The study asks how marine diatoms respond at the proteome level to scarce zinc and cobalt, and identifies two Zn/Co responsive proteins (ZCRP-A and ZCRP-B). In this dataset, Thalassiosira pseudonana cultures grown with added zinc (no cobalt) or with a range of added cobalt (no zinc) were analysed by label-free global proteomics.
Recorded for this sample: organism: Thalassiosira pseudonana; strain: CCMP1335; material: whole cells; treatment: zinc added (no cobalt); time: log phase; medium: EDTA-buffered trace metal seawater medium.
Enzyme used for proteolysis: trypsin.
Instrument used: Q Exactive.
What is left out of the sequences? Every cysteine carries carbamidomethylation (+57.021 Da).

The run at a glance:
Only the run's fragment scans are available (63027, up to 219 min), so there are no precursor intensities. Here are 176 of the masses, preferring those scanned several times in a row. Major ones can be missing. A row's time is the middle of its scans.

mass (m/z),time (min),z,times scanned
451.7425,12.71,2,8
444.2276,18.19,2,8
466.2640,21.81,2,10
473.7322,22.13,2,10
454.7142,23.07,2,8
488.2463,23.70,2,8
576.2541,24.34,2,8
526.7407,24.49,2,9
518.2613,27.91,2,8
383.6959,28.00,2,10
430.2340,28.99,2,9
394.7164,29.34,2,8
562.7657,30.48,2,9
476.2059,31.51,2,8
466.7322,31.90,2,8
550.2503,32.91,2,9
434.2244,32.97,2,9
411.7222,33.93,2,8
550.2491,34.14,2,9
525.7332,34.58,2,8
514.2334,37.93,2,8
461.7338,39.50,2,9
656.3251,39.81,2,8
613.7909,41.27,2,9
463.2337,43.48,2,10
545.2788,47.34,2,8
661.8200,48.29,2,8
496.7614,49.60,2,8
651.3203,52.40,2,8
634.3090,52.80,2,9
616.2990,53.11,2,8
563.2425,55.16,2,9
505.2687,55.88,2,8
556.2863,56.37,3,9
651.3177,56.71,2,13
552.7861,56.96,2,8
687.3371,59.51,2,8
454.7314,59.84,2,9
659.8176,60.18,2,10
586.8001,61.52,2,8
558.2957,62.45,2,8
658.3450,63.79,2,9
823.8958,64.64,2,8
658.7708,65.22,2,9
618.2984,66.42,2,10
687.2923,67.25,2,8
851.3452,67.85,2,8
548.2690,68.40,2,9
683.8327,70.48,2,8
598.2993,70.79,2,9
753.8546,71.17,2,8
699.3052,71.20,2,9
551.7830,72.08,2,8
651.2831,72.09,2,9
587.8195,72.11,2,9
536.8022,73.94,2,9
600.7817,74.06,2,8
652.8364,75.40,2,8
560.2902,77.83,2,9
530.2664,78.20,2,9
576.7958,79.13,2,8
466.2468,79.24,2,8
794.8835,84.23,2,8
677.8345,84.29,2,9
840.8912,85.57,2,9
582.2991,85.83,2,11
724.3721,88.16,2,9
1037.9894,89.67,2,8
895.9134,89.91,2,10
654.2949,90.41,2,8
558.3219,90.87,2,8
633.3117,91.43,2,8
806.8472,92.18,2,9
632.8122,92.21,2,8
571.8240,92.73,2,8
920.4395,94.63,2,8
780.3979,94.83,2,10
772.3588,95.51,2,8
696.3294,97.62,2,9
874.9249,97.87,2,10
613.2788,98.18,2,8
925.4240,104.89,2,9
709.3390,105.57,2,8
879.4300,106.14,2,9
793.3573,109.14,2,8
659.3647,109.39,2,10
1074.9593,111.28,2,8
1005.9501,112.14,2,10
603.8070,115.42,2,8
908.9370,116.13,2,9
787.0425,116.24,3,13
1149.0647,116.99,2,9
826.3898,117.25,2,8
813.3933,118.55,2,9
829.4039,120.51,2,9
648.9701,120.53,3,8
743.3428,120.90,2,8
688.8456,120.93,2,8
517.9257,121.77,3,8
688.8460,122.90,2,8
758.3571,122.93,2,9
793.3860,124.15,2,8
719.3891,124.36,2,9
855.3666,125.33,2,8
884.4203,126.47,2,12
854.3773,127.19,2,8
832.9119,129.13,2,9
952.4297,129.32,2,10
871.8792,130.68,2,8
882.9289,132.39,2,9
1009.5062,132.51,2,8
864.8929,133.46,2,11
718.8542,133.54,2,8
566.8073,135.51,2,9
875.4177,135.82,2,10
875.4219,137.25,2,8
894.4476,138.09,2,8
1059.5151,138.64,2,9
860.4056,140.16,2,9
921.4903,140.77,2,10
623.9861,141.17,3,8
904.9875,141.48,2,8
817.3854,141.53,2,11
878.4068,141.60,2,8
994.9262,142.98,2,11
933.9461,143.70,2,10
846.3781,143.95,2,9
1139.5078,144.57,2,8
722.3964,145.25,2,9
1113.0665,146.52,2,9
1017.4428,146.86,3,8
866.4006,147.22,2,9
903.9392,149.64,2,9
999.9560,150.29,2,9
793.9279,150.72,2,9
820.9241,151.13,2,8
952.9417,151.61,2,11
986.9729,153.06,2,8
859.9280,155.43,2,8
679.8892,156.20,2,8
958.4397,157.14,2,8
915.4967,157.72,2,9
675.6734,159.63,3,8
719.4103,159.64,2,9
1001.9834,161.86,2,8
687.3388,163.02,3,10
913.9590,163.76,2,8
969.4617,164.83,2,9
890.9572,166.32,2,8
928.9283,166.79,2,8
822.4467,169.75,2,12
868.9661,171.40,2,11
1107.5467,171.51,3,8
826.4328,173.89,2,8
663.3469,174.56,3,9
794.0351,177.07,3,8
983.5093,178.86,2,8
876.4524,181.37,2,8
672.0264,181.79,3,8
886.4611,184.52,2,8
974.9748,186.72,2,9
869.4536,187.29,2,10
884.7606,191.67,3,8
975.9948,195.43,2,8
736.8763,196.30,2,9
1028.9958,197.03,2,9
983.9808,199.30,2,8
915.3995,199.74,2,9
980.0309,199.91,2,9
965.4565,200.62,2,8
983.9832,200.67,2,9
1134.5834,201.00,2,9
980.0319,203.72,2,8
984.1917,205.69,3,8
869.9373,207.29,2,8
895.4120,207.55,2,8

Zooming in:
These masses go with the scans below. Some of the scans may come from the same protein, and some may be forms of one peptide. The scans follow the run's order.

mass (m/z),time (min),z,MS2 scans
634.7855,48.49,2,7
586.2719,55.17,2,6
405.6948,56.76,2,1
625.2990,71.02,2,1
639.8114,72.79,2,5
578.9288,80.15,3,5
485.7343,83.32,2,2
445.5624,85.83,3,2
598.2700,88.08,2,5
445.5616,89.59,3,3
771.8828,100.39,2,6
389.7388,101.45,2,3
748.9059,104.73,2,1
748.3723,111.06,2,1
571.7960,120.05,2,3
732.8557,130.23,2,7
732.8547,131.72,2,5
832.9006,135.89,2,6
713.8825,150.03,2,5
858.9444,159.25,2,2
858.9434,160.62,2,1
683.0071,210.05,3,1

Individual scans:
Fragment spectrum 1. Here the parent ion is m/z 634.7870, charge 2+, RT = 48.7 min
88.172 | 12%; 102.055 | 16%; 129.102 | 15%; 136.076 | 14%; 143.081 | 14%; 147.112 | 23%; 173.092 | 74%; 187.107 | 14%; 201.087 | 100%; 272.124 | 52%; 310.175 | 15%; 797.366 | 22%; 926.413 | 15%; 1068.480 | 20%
Marked peaks: 147.112 is y1 +K, 310.175 is y2 +Y, 797.366 is y7, 926.413 is y8 +E, 1068.480 is y10 +AA, 201.087 is b2 +AE, 272.124 is b3 +A, 129.102 is y1-H2O, 173.092 is a2, 143.081 is int. AA, 102.055 is immonium E, 136.076 is immonium Y
Best hit: AEAAESEAAEYK (near certain)
Protein: Uncharacterized protein (THAPSDRAFT_21058, B8BSB4, Thalassiosira pseudonana)

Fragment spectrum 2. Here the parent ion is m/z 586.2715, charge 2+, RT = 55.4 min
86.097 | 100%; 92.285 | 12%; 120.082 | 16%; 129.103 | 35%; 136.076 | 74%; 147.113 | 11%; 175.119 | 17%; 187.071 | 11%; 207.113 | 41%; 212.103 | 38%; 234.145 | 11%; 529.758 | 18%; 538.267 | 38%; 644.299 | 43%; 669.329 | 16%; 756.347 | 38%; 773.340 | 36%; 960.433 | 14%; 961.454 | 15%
Marked peaks: 147.113 is y1 +K, 234.145 is y2 +S, 669.329 is y7, 756.347 is y8 +S, 960.433 is y10 +GF, 212.103 is b2 +NP, 129.103 is y1-H2O, 120.082 is immonium F, 136.076 is immonium Y
Best hit: NPGFSGGSYASK (very likely)
Protein: Uncharacterized protein (THAPSDRAFT_21058, B8BSB4, Thalassiosira pseudonana)

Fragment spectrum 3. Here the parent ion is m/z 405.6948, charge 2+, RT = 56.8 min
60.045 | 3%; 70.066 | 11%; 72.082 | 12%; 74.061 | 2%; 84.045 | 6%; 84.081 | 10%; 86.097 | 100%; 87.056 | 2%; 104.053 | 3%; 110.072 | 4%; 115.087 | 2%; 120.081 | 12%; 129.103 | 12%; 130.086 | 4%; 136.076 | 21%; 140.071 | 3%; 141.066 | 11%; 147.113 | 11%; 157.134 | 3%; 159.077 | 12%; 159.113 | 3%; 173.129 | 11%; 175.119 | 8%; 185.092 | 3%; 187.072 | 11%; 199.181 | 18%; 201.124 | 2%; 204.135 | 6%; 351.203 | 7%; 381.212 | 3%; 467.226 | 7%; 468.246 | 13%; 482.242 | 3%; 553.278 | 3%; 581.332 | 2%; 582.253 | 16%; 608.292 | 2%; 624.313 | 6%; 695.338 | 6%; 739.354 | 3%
Marked peaks: 147.113 is y1 +K, 204.135 is y2 +G, 351.203 is y3 +F, 482.242 is y4 +M, 553.278 is y5 +A, 624.313 is y6 +A, 739.354 is y7 +D, 187.072 is b2 +AD, 129.103 is y1-H2O, 130.086 is y1-NH3, 159.077 is a2, 84.081 is immonium K-NH3, 104.053 is immonium M, 120.081 is immonium F
Best hit: ADAAMFGK (near certain)
Protein: glutamate-1-semialdehyde 2,1-aminomutase (THAPS_258111, B5YMQ0, Thalassiosira pseudonana)

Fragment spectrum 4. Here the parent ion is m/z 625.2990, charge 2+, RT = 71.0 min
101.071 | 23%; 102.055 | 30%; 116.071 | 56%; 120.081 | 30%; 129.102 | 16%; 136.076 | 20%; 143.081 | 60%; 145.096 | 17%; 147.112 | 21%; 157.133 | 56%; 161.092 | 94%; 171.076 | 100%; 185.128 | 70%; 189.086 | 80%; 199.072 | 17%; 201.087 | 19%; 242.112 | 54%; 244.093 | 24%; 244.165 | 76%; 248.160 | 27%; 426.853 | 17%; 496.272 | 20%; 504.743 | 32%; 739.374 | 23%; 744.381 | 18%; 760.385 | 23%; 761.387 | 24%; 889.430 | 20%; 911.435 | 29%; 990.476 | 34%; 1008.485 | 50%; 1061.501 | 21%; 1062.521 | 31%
Marked peaks: 147.112 is y1 +K, 248.160 is y2 +T, 496.272 is y4 +TF, 760.385 is y6 +TY, 889.430 is y7 +E, 990.476 is y8 +T, 1061.501 is y9 +A, 189.086 is b2 +ST, 129.102 is y1-H2O, 171.076 is b2-H2O, 242.112 is b3-H2O, 161.092 is a2, 102.055 is immonium E, 120.081 is immonium F, 136.076 is immonium Y
Best hit: STATETYTFTK (near certain)
Protein: glutamate-1-semialdehyde 2,1-aminomutase (THAPS_258111, B5YMQ0, Thalassiosira pseudonana)

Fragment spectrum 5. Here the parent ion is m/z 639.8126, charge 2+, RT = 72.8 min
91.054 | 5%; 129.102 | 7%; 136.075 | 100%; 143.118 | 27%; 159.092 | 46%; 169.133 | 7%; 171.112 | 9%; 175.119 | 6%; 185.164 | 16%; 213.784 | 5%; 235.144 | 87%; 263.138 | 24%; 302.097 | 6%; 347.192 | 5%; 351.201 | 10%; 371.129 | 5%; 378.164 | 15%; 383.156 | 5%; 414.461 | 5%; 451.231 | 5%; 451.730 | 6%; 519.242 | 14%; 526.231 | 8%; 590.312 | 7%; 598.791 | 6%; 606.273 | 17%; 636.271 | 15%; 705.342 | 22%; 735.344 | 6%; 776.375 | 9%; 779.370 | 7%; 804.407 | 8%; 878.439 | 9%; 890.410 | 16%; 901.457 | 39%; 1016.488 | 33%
Marked peaks: 347.192 is y3 +AEK, 590.312 is y6 +GSV, 705.342 is y7 +D, 804.407 is y8 +V, 901.457 is y9 +P, 451.231 is y9^2, 1016.488 is y10 +D, 263.138 is b2 +YV, 378.164 is b3 +D, 129.102 is y1-H2O, 235.144 is a2, 143.118 is int. VA-CO, 171.112 is int. VA, 136.075 is immonium Y
Best hit: YVDPVDGSVAEK (near certain)
Protein: phosphoglucomutase (alpha-D-glucose-1,6-bisphosphate-dependent) (PGM2, B8C140, Thalassiosira pseudonana)

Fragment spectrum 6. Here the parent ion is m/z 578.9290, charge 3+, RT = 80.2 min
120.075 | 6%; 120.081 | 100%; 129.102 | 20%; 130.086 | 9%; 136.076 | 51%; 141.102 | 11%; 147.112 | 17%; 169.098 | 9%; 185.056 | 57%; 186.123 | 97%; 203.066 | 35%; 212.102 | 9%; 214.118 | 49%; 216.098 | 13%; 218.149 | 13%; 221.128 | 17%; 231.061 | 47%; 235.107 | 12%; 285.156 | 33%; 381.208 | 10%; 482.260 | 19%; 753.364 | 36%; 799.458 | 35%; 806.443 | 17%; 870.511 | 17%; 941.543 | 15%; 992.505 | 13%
Marked peaks: 147.112 is y1 +K, 218.149 is y2 +A, 381.208 is y3 +Y, 482.260 is y4 +T, 806.443 is y7 +PNL, 992.505 is y9 +AD, 231.061 is b2 +DD, 129.102 is y1-H2O, 130.086 is y1-NH3, 203.066 is a2, 212.102 is int. PN, 235.107 is int. YA, 120.081 is immonium F, 136.076 is immonium Y
Best hit: DDFNGGHADPNLTYAK (very likely)
Protein: phosphoglucomutase (alpha-D-glucose-1,6-bisphosphate-dependent) (PGM2, B8C140, Thalassiosira pseudonana)

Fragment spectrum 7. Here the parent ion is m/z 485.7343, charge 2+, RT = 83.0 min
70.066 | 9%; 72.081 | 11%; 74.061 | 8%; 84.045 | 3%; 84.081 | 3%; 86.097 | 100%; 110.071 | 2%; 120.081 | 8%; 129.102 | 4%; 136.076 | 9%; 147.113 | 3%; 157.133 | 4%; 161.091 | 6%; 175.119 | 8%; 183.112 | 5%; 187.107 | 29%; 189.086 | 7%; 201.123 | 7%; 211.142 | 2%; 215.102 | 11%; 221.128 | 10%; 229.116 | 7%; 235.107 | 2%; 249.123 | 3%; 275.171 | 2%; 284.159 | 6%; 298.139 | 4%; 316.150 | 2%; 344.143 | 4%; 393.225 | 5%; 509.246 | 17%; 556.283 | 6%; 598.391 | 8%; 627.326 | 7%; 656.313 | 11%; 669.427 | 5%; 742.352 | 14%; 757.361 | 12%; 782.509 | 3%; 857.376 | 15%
Marked peaks: 175.119 is y1 +R, 393.225 is y3 +FA, 556.283 is y4 +Y, 627.326 is y5 +A, 742.352 is y6 +D, 857.376 is y7 +D, 229.116 is b2 +ID, 344.143 is b3 +D, 201.123 is a2, 316.150 is a3, 235.107 is int. AY, 86.097 is immonium L/I, 120.081 is immonium F, 136.076 is immonium Y
Best hit: IDDAYFAR (near certain)
Protein: 60S ribosomal protein L6 (RL6, B8CBR7, Thalassiosira pseudonana)

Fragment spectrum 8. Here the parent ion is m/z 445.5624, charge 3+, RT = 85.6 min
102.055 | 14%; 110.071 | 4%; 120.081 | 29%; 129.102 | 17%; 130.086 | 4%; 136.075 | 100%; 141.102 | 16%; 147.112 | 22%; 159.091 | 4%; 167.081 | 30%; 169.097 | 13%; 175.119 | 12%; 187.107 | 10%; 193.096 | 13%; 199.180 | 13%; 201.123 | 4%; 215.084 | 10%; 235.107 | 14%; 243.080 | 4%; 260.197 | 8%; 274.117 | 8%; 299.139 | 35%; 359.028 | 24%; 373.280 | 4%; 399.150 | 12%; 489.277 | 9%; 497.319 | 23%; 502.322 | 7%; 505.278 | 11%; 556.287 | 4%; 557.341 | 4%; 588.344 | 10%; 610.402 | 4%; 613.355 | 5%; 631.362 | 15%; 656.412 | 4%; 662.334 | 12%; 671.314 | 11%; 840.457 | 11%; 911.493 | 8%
Marked peaks: 147.112 is y1 +K, 497.319 is y4 +PRP, 610.402 is y5 +I, 840.457 is y7 +DD, 911.493 is y8 +A, 129.102 is y1-H2O, 130.086 is y1-NH3, 299.139 is a2, 399.150 is int. PADD, 136.075 is immonium Y
Best hit: YYPADDIPRPK (near certain)
Protein: 60S ribosomal protein L6 (RL6, B8CBR7, Thalassiosira pseudonana)

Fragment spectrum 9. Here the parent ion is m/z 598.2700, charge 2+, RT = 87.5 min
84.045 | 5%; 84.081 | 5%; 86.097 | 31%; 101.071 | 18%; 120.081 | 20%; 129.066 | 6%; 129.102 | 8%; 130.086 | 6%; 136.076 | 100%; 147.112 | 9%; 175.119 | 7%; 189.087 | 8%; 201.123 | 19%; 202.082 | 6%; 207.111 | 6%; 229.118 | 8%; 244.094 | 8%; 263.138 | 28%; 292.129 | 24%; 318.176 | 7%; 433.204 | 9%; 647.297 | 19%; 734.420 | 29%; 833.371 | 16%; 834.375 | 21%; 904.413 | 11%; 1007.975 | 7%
Marked peaks: 147.112 is y1 +K, 318.176 is y3 +GN, 433.204 is y4 +D, 647.297 is y6 +DV, 833.371 is y7 +W, 904.413 is y8 +A, 129.066 is b2 +GA, 292.129 is b3 +Y, 129.102 is y1-H2O, 130.086 is y1-NH3, 101.071 is a2, 84.081 is immonium K-NH3, 136.076 is immonium Y
Best hit: GAYAWDVDGNK (near certain)
Protein: glutamate-1-semialdehyde 2,1-aminomutase (THAPS_258111, B5YMQ0, Thalassiosira pseudonana)

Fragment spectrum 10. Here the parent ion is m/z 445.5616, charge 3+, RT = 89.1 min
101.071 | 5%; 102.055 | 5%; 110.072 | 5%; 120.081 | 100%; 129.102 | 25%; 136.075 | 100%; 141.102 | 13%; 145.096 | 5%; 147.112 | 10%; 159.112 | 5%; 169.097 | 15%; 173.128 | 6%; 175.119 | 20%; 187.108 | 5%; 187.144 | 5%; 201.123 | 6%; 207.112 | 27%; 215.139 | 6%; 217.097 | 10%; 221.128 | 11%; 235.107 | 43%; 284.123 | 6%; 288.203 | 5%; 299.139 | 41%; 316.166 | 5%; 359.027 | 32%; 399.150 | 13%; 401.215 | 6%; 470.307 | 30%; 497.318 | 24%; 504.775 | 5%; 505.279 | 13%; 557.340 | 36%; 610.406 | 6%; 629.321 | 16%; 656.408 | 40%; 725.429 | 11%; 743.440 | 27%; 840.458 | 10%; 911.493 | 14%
Same precursor as scan 8, but 4 min later. Shared peaks include scan 8's y1, y4, y5, y7 and y8.
Marked peaks: 147.112 is y1 +K, 497.318 is y4 +PRP, 610.406 is y5 +I, 725.429 is y6 +D, 840.458 is y7 +D, 911.493 is y8 +A, 504.775 is y9^2 +P, 129.102 is y1-H2O, 299.139 is a2, 284.123 is int. PAD, 399.150 is int. PADD, 136.075 is immonium Y
Best hit: YYPADDIPRPK (near certain)
Protein: 60S ribosomal protein L6 (RL6, B8CBR7, Thalassiosira pseudonana)

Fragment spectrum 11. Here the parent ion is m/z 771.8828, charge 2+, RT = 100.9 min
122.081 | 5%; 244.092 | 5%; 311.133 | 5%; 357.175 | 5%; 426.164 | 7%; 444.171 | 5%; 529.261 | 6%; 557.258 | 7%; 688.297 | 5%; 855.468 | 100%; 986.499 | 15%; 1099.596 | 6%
Marked peaks: 855.468 is y9, 986.499 is y10 +M, 1099.596 is y11 +L, 444.171 is b4, 557.258 is b5 +L, 688.297 is b6 +M, 311.133 is b3-H2O, 426.164 is b4-H2O, 529.261 is a5, 244.092 is int. QD, 357.175 is int. QDL
Best hit: EAQDLMPGGVSSPVR (toss-up)
Protein: glutamate-1-semialdehyde 2,1-aminomutase (THAPS_258111, B5YMQ0, Thalassiosira pseudonana), if the peptide is right

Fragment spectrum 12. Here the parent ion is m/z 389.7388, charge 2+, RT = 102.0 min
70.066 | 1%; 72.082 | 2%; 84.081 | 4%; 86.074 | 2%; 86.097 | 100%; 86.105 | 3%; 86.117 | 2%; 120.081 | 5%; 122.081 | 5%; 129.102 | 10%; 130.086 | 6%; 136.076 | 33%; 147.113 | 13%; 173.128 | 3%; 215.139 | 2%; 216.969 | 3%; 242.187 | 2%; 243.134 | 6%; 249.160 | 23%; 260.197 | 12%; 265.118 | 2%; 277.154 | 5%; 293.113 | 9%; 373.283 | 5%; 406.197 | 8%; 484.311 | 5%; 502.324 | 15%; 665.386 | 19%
Marked peaks: -
Best hit: unassigned

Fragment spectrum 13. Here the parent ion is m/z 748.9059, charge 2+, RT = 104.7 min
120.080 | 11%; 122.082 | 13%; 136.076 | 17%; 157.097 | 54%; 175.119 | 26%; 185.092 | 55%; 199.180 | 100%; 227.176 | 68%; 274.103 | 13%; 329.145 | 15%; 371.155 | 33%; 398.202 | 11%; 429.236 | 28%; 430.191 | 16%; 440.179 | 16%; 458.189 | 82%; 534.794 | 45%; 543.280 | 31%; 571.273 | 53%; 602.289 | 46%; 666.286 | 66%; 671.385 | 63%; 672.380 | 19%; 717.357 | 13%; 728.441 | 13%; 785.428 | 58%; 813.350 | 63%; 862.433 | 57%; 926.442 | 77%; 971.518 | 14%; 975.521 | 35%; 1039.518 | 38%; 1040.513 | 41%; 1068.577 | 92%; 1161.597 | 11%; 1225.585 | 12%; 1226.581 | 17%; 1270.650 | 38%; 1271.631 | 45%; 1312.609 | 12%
Marked peaks: 175.119 is y1 +R, 671.385 is y7, 785.428 is y8 +N, 971.518 is y10 +SV, 1068.577 is y11 +P, 534.794 is y11^2, 1270.650 is y13 +SD, 227.176 is b2 +LL, 429.236 is b4 +SD, 199.180 is a2, 398.202 is int. PSVN
Best hit: LLSDPSVNPTGLGAR (very likely)
Protein: Aminomethyltransferase (GDCT, B8C809, Thalassiosira pseudonana)
Likely also present: SPSGEIIFGGETM(ox)R, charge 2, m/z 748.86; its peaks: 185.092 is b2, 329.145 is b4, 458.189 is b5, 571.273 is b6, 666.286 is y6, 926.442 is y8, 1225.585 is y11

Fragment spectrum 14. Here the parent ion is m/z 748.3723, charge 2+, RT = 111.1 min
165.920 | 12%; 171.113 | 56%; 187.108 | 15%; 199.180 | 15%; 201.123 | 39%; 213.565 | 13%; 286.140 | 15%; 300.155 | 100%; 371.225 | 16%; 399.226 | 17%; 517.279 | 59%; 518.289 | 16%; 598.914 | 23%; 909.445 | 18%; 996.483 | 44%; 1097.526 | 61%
Marked peaks: 517.279 is y4, 909.445 is y8, 996.483 is y9 +S, 1097.526 is y10 +T, 171.113 is b2 +IG, 300.155 is b3 +E, 399.226 is b4 +V, 201.123 is int. VT, 286.140 is int. GEV
Best hit: IGEVTSGTFSPCLK (very likely)
Protein: Aminomethyltransferase (GDCT, B8C809, Thalassiosira pseudonana)

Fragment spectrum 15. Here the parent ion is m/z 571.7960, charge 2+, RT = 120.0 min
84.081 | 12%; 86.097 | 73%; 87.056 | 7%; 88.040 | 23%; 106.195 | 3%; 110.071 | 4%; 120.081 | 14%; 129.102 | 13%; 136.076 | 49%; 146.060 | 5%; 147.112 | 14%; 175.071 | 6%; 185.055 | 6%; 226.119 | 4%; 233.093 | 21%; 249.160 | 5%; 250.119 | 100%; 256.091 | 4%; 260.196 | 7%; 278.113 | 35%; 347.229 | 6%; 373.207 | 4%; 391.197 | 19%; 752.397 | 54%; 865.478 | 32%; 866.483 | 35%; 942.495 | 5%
Marked peaks: 147.112 is y1 +K, 260.196 is y2 +L, 347.229 is y3 +S, 752.397 is y7, 865.478 is y8 +L, 278.113 is b2 +NY, 391.197 is b3 +L, 129.102 is y1-H2O, 87.056 is a1, 250.119 is a2, 84.081 is immonium K-NH3, 86.097 is immonium L/I, 120.081 is immonium F, 136.076 is immonium Y, 866.483 is y8 iso1
Best hit: NYLGSNFSLK (near certain)
Protein: 60S ribosomal protein L6 (RL6, B8CBR7, Thalassiosira pseudonana)

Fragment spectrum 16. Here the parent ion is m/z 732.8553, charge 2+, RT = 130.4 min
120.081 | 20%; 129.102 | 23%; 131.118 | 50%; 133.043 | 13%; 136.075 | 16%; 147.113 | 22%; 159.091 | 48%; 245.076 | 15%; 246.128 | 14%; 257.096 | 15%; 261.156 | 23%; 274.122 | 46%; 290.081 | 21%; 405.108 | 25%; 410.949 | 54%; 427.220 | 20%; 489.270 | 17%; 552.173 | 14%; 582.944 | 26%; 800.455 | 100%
Marked peaks: 147.113 is y1 +K, 261.156 is y2 +N, 489.270 is y4 +DI, 800.455 is y7 +PTI, 274.122 is b2 +IC, 129.102 is y1-H2O, 246.128 is a2, 245.076 is int. ED, 290.081 is int. CE, 405.108 is int. CED, 427.220 is int. PTID, 552.173 is int. CEDF, 120.081 is immonium F, 133.043 is immonium C(cam)
Best hit: ICEDFPTIDINK (very likely)
Protein: phosphoglucomutase (alpha-D-glucose-1,6-bisphosphate-dependent) (PGM2, B8C140, Thalassiosira pseudonana)

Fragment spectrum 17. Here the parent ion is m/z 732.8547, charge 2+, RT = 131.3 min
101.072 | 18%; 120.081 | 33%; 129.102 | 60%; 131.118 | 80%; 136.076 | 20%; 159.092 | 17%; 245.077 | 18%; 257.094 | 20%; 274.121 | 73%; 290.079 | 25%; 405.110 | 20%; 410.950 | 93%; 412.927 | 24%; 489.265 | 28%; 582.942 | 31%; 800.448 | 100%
The same precursor as scan 16. The peaks in common include scan 16's b2, y4 and y7.
Marked peaks: 489.265 is y4, 800.448 is y7 +PTI, 274.121 is b2 +IC, 129.102 is y1-H2O, 405.110 is int. CED, 120.081 is immonium F
Best hit: ICEDFPTIDINK (very likely)
Protein: phosphoglucomutase (alpha-D-glucose-1,6-bisphosphate-dependent) (PGM2, B8C140, Thalassiosira pseudonana)

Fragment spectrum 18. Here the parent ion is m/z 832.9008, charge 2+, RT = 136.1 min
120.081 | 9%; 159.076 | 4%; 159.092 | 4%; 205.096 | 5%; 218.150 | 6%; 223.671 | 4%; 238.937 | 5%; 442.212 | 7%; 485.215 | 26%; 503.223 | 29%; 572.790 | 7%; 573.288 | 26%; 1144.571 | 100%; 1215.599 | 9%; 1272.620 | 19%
Marked peaks: 218.150 is y2 +AK, 1144.571 is y10, 572.790 is y10^2, 1215.599 is y11 +A, 1272.620 is y12 +G, 159.076 is b2 +GT, 503.223 is b6-H2O, 205.096 is int. FG, 442.212 is int. PCAL, 120.081 is immonium F
Best hit: GTSFGAPCALENELAK (very likely)
Protein: glutamate-1-semialdehyde 2,1-aminomutase (THAPS_258111, B5YMQ0, Thalassiosira pseudonana)

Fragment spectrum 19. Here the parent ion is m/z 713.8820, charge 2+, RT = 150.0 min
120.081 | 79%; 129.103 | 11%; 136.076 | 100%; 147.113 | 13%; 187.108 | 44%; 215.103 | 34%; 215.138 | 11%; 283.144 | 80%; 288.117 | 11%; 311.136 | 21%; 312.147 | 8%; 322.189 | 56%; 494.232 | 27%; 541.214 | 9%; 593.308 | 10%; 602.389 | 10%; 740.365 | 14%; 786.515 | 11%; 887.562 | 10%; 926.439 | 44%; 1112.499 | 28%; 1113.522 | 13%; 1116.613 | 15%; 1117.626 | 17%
Marked peaks: 147.113 is y1 +K, 602.389 is y5, 786.515 is y7 +AI, 887.562 is y8 +T, 1116.613 is y10 +ND, 311.136 is b2 +YF, 129.103 is y1-H2O, 283.144 is a2, 215.138 is int. TI, 288.117 is int. DTA, 120.081 is immonium F, 136.076 is immonium Y, 1117.626 is y10 iso1
Best hit: YFNDTAIQTIIK (very likely)
Protein: phosphoglucomutase (alpha-D-glucose-1,6-bisphosphate-dependent) (PGM2, B8C140, Thalassiosira pseudonana)

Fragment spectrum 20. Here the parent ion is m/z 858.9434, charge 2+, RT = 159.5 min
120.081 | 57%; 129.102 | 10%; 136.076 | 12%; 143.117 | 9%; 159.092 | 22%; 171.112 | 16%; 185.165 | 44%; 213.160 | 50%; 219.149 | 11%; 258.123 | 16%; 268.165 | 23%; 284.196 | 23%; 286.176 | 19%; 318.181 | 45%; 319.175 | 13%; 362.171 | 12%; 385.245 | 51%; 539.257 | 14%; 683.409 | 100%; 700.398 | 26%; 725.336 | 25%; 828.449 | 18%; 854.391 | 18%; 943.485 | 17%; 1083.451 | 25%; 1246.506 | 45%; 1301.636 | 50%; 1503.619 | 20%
Marked peaks: 700.398 is y6, 828.449 is y7 +Q, 943.485 is y8 +D, 171.112 is b2 +AV, 318.181 is b3 +F, 143.117 is a2, 362.171 is int. FVD, 120.081 is immonium F
Best hit: AVFVDELDQPESVLR (very likely)
Protein: phosphoglucomutase (alpha-D-glucose-1,6-bisphosphate-dependent) (PGM2, B8C140, Thalassiosira pseudonana)
Likely also present: LVAWYDNEWGYSGR, charge 2, m/z 858.39; its peaks: 213.160 is b2, 284.196 is b3, 319.175 is y3, 539.257 is y5, 725.336 is y6, 1083.451 is y9, 1246.506 is y10, 1503.619 is y12

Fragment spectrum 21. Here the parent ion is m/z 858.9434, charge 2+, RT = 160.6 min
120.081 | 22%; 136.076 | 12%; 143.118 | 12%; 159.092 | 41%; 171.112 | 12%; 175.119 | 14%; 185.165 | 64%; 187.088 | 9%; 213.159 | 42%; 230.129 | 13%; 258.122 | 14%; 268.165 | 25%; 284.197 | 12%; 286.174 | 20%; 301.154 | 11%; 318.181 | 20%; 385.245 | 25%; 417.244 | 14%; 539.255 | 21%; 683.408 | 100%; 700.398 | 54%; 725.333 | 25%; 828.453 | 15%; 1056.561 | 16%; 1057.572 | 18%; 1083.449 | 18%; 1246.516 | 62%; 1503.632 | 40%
Same precursor as scan 20. The peaks in common include that scan's b2, b3, y6 and y7.
Marked peaks: 175.119 is y1 +R, 700.398 is y6, 828.453 is y7 +Q, 1056.561 is y9 +LD, 171.112 is b2 +AV, 318.181 is b3 +F, 417.244 is b4 +V, 143.118 is a2, 120.081 is immonium F, 1057.572 is y9 iso1
Best hit: AVFVDELDQPESVLR (near certain)
Protein: phosphoglucomutase (alpha-D-glucose-1,6-bisphosphate-dependent) (PGM2, B8C140, Thalassiosira pseudonana)
Likely also present: LVAWYDNEWGYSGR, charge 2, m/z 858.39; its peaks: 213.159 is b2, 284.197 is b3, 539.255 is y5, 725.333 is y6, 1083.449 is y9, 1246.516 is y10, 1503.632 is y12

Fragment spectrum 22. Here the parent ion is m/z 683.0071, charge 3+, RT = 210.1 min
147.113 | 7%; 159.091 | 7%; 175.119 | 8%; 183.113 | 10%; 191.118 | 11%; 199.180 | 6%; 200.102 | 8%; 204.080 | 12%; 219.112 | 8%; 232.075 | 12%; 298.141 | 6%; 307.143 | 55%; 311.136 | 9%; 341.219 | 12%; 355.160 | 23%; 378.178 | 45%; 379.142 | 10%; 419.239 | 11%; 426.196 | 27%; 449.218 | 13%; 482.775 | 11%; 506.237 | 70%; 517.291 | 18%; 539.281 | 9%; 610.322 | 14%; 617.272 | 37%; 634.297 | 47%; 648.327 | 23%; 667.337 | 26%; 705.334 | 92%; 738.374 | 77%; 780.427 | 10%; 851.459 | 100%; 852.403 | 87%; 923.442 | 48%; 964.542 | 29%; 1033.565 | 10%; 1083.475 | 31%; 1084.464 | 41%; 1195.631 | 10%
Marked peaks: 147.113 is y1 +K, 307.143 is y2 +C, 378.178 is y3 +A, 449.218 is y4 +A, 506.237 is y5 +G, 634.297 is y6 +Q, 705.334 is y7 +A, 852.403 is y8 +F, 923.442 is y9 +A, 1083.475 is y10 +C, 298.141 is b3 +APE, 426.196 is b4 +Q, 610.322 is b6 +AI, 667.337 is b7 +G, 738.374 is b8 +A, 851.459 is b9 +L, 964.542 is b10 +L, 1195.631 is b12 +CA, 617.272 is y6-NH3, 191.118 is int. AF-CO, 200.102 is int. QA, 204.080 is int. CA-CO, 219.112 is int. AF, 232.075 is int. CA, 355.160 is int. PEQ, 379.142 is int. CAF, 539.281 is int. PEQAI
Best hit: APEQAIGALLCAFAQGAACK (near certain)
Protein: Uncharacterized protein (THAPSDRAFT_21058, B8BSB4, Thalassiosira pseudonana)

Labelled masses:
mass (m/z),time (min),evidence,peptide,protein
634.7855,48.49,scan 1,AEAAESEAAEYK,Uncharacterized protein (B8BSB4)
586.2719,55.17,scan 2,NPGFSGGSYASK,Uncharacterized protein (B8BSB4)
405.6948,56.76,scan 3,ADAAMFGK,"glutamate-1-semialdehyde 2,1-aminomutase (B5YMQ0)"
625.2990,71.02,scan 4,STATETYTFTK,"glutamate-1-semialdehyde 2,1-aminomutase (B5YMQ0)"
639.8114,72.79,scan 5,YVDPVDGSVAEK,PGM2
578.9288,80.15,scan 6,DDFNGGHADPNLTYAK,PGM2
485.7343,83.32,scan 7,IDDAYFAR,RL6
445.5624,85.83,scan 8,YYPADDIPRPK,RL6
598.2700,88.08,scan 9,GAYAWDVDGNK,"glutamate-1-semialdehyde 2,1-aminomutase (B5YMQ0)"
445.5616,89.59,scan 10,YYPADDIPRPK,RL6
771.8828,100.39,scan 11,EAQDLMPGGVSSPVR (uncertain),"glutamate-1-semialdehyde 2,1-aminomutase (B5YMQ0), if the peptide is right"
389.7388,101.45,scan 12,unlabelled,-
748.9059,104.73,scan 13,LLSDPSVNPTGLGAR,GDCT
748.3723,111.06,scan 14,IGEVTSGTFSPCLK,GDCT
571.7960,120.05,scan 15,NYLGSNFSLK,RL6
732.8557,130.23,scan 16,ICEDFPTIDINK,PGM2
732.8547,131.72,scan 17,ICEDFPTIDINK,PGM2
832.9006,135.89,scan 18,GTSFGAPCALENELAK,"glutamate-1-semialdehyde 2,1-aminomutase (B5YMQ0)"
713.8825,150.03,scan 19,YFNDTAIQTIIK,PGM2
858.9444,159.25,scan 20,AVFVDELDQPESVLR,PGM2
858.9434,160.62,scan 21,AVFVDELDQPESVLR,PGM2
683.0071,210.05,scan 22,APEQAIGALLCAFAQGAACK,Uncharacterized protein (B8BSB4)

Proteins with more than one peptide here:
- Scans 1, 2 and 22: 3 peptides of Uncharacterized protein (THAPSDRAFT_21058, B8BSB4, Thalassiosira pseudonana). These scans cover residues 81-92, 169-188 and 384-395 of its 488 residues.
- Scans 3, 4, 9 and 18: 4 peptides of glutamate-1-semialdehyde 2,1-aminomutase (THAPS_258111, B5YMQ0, Thalassiosira pseudonana). These scans cover residues 33-43, 81-91, 122-137 and 413-420 of its 465 residues. Scan 11 may belong here too.
- Scans 5, 6, 16, 17, 19, 20 and 21: 5 peptides of phosphoglucomutase (alpha-D-glucose-1,6-bisphosphate-dependent) (PGM2, B8C140, Thalassiosira pseudonana). These scans cover residues 37-48, 136-147, 212-226, 232-247 and 473-484 of its 557 residues.
- Scans 7, 8, 10 and 15: 3 peptides of 60S ribosomal protein L6 (RL6, B8CBR7, Thalassiosira pseudonana). These scans cover residues 9-19, 102-109 and 159-168 of its 178 residues.
- Scans 13 and 14: 2 peptides of Aminomethyltransferase (GDCT, B8C809, Thalassiosira pseudonana). These scans cover residues 255-269 and 358-371 of its 418 residues.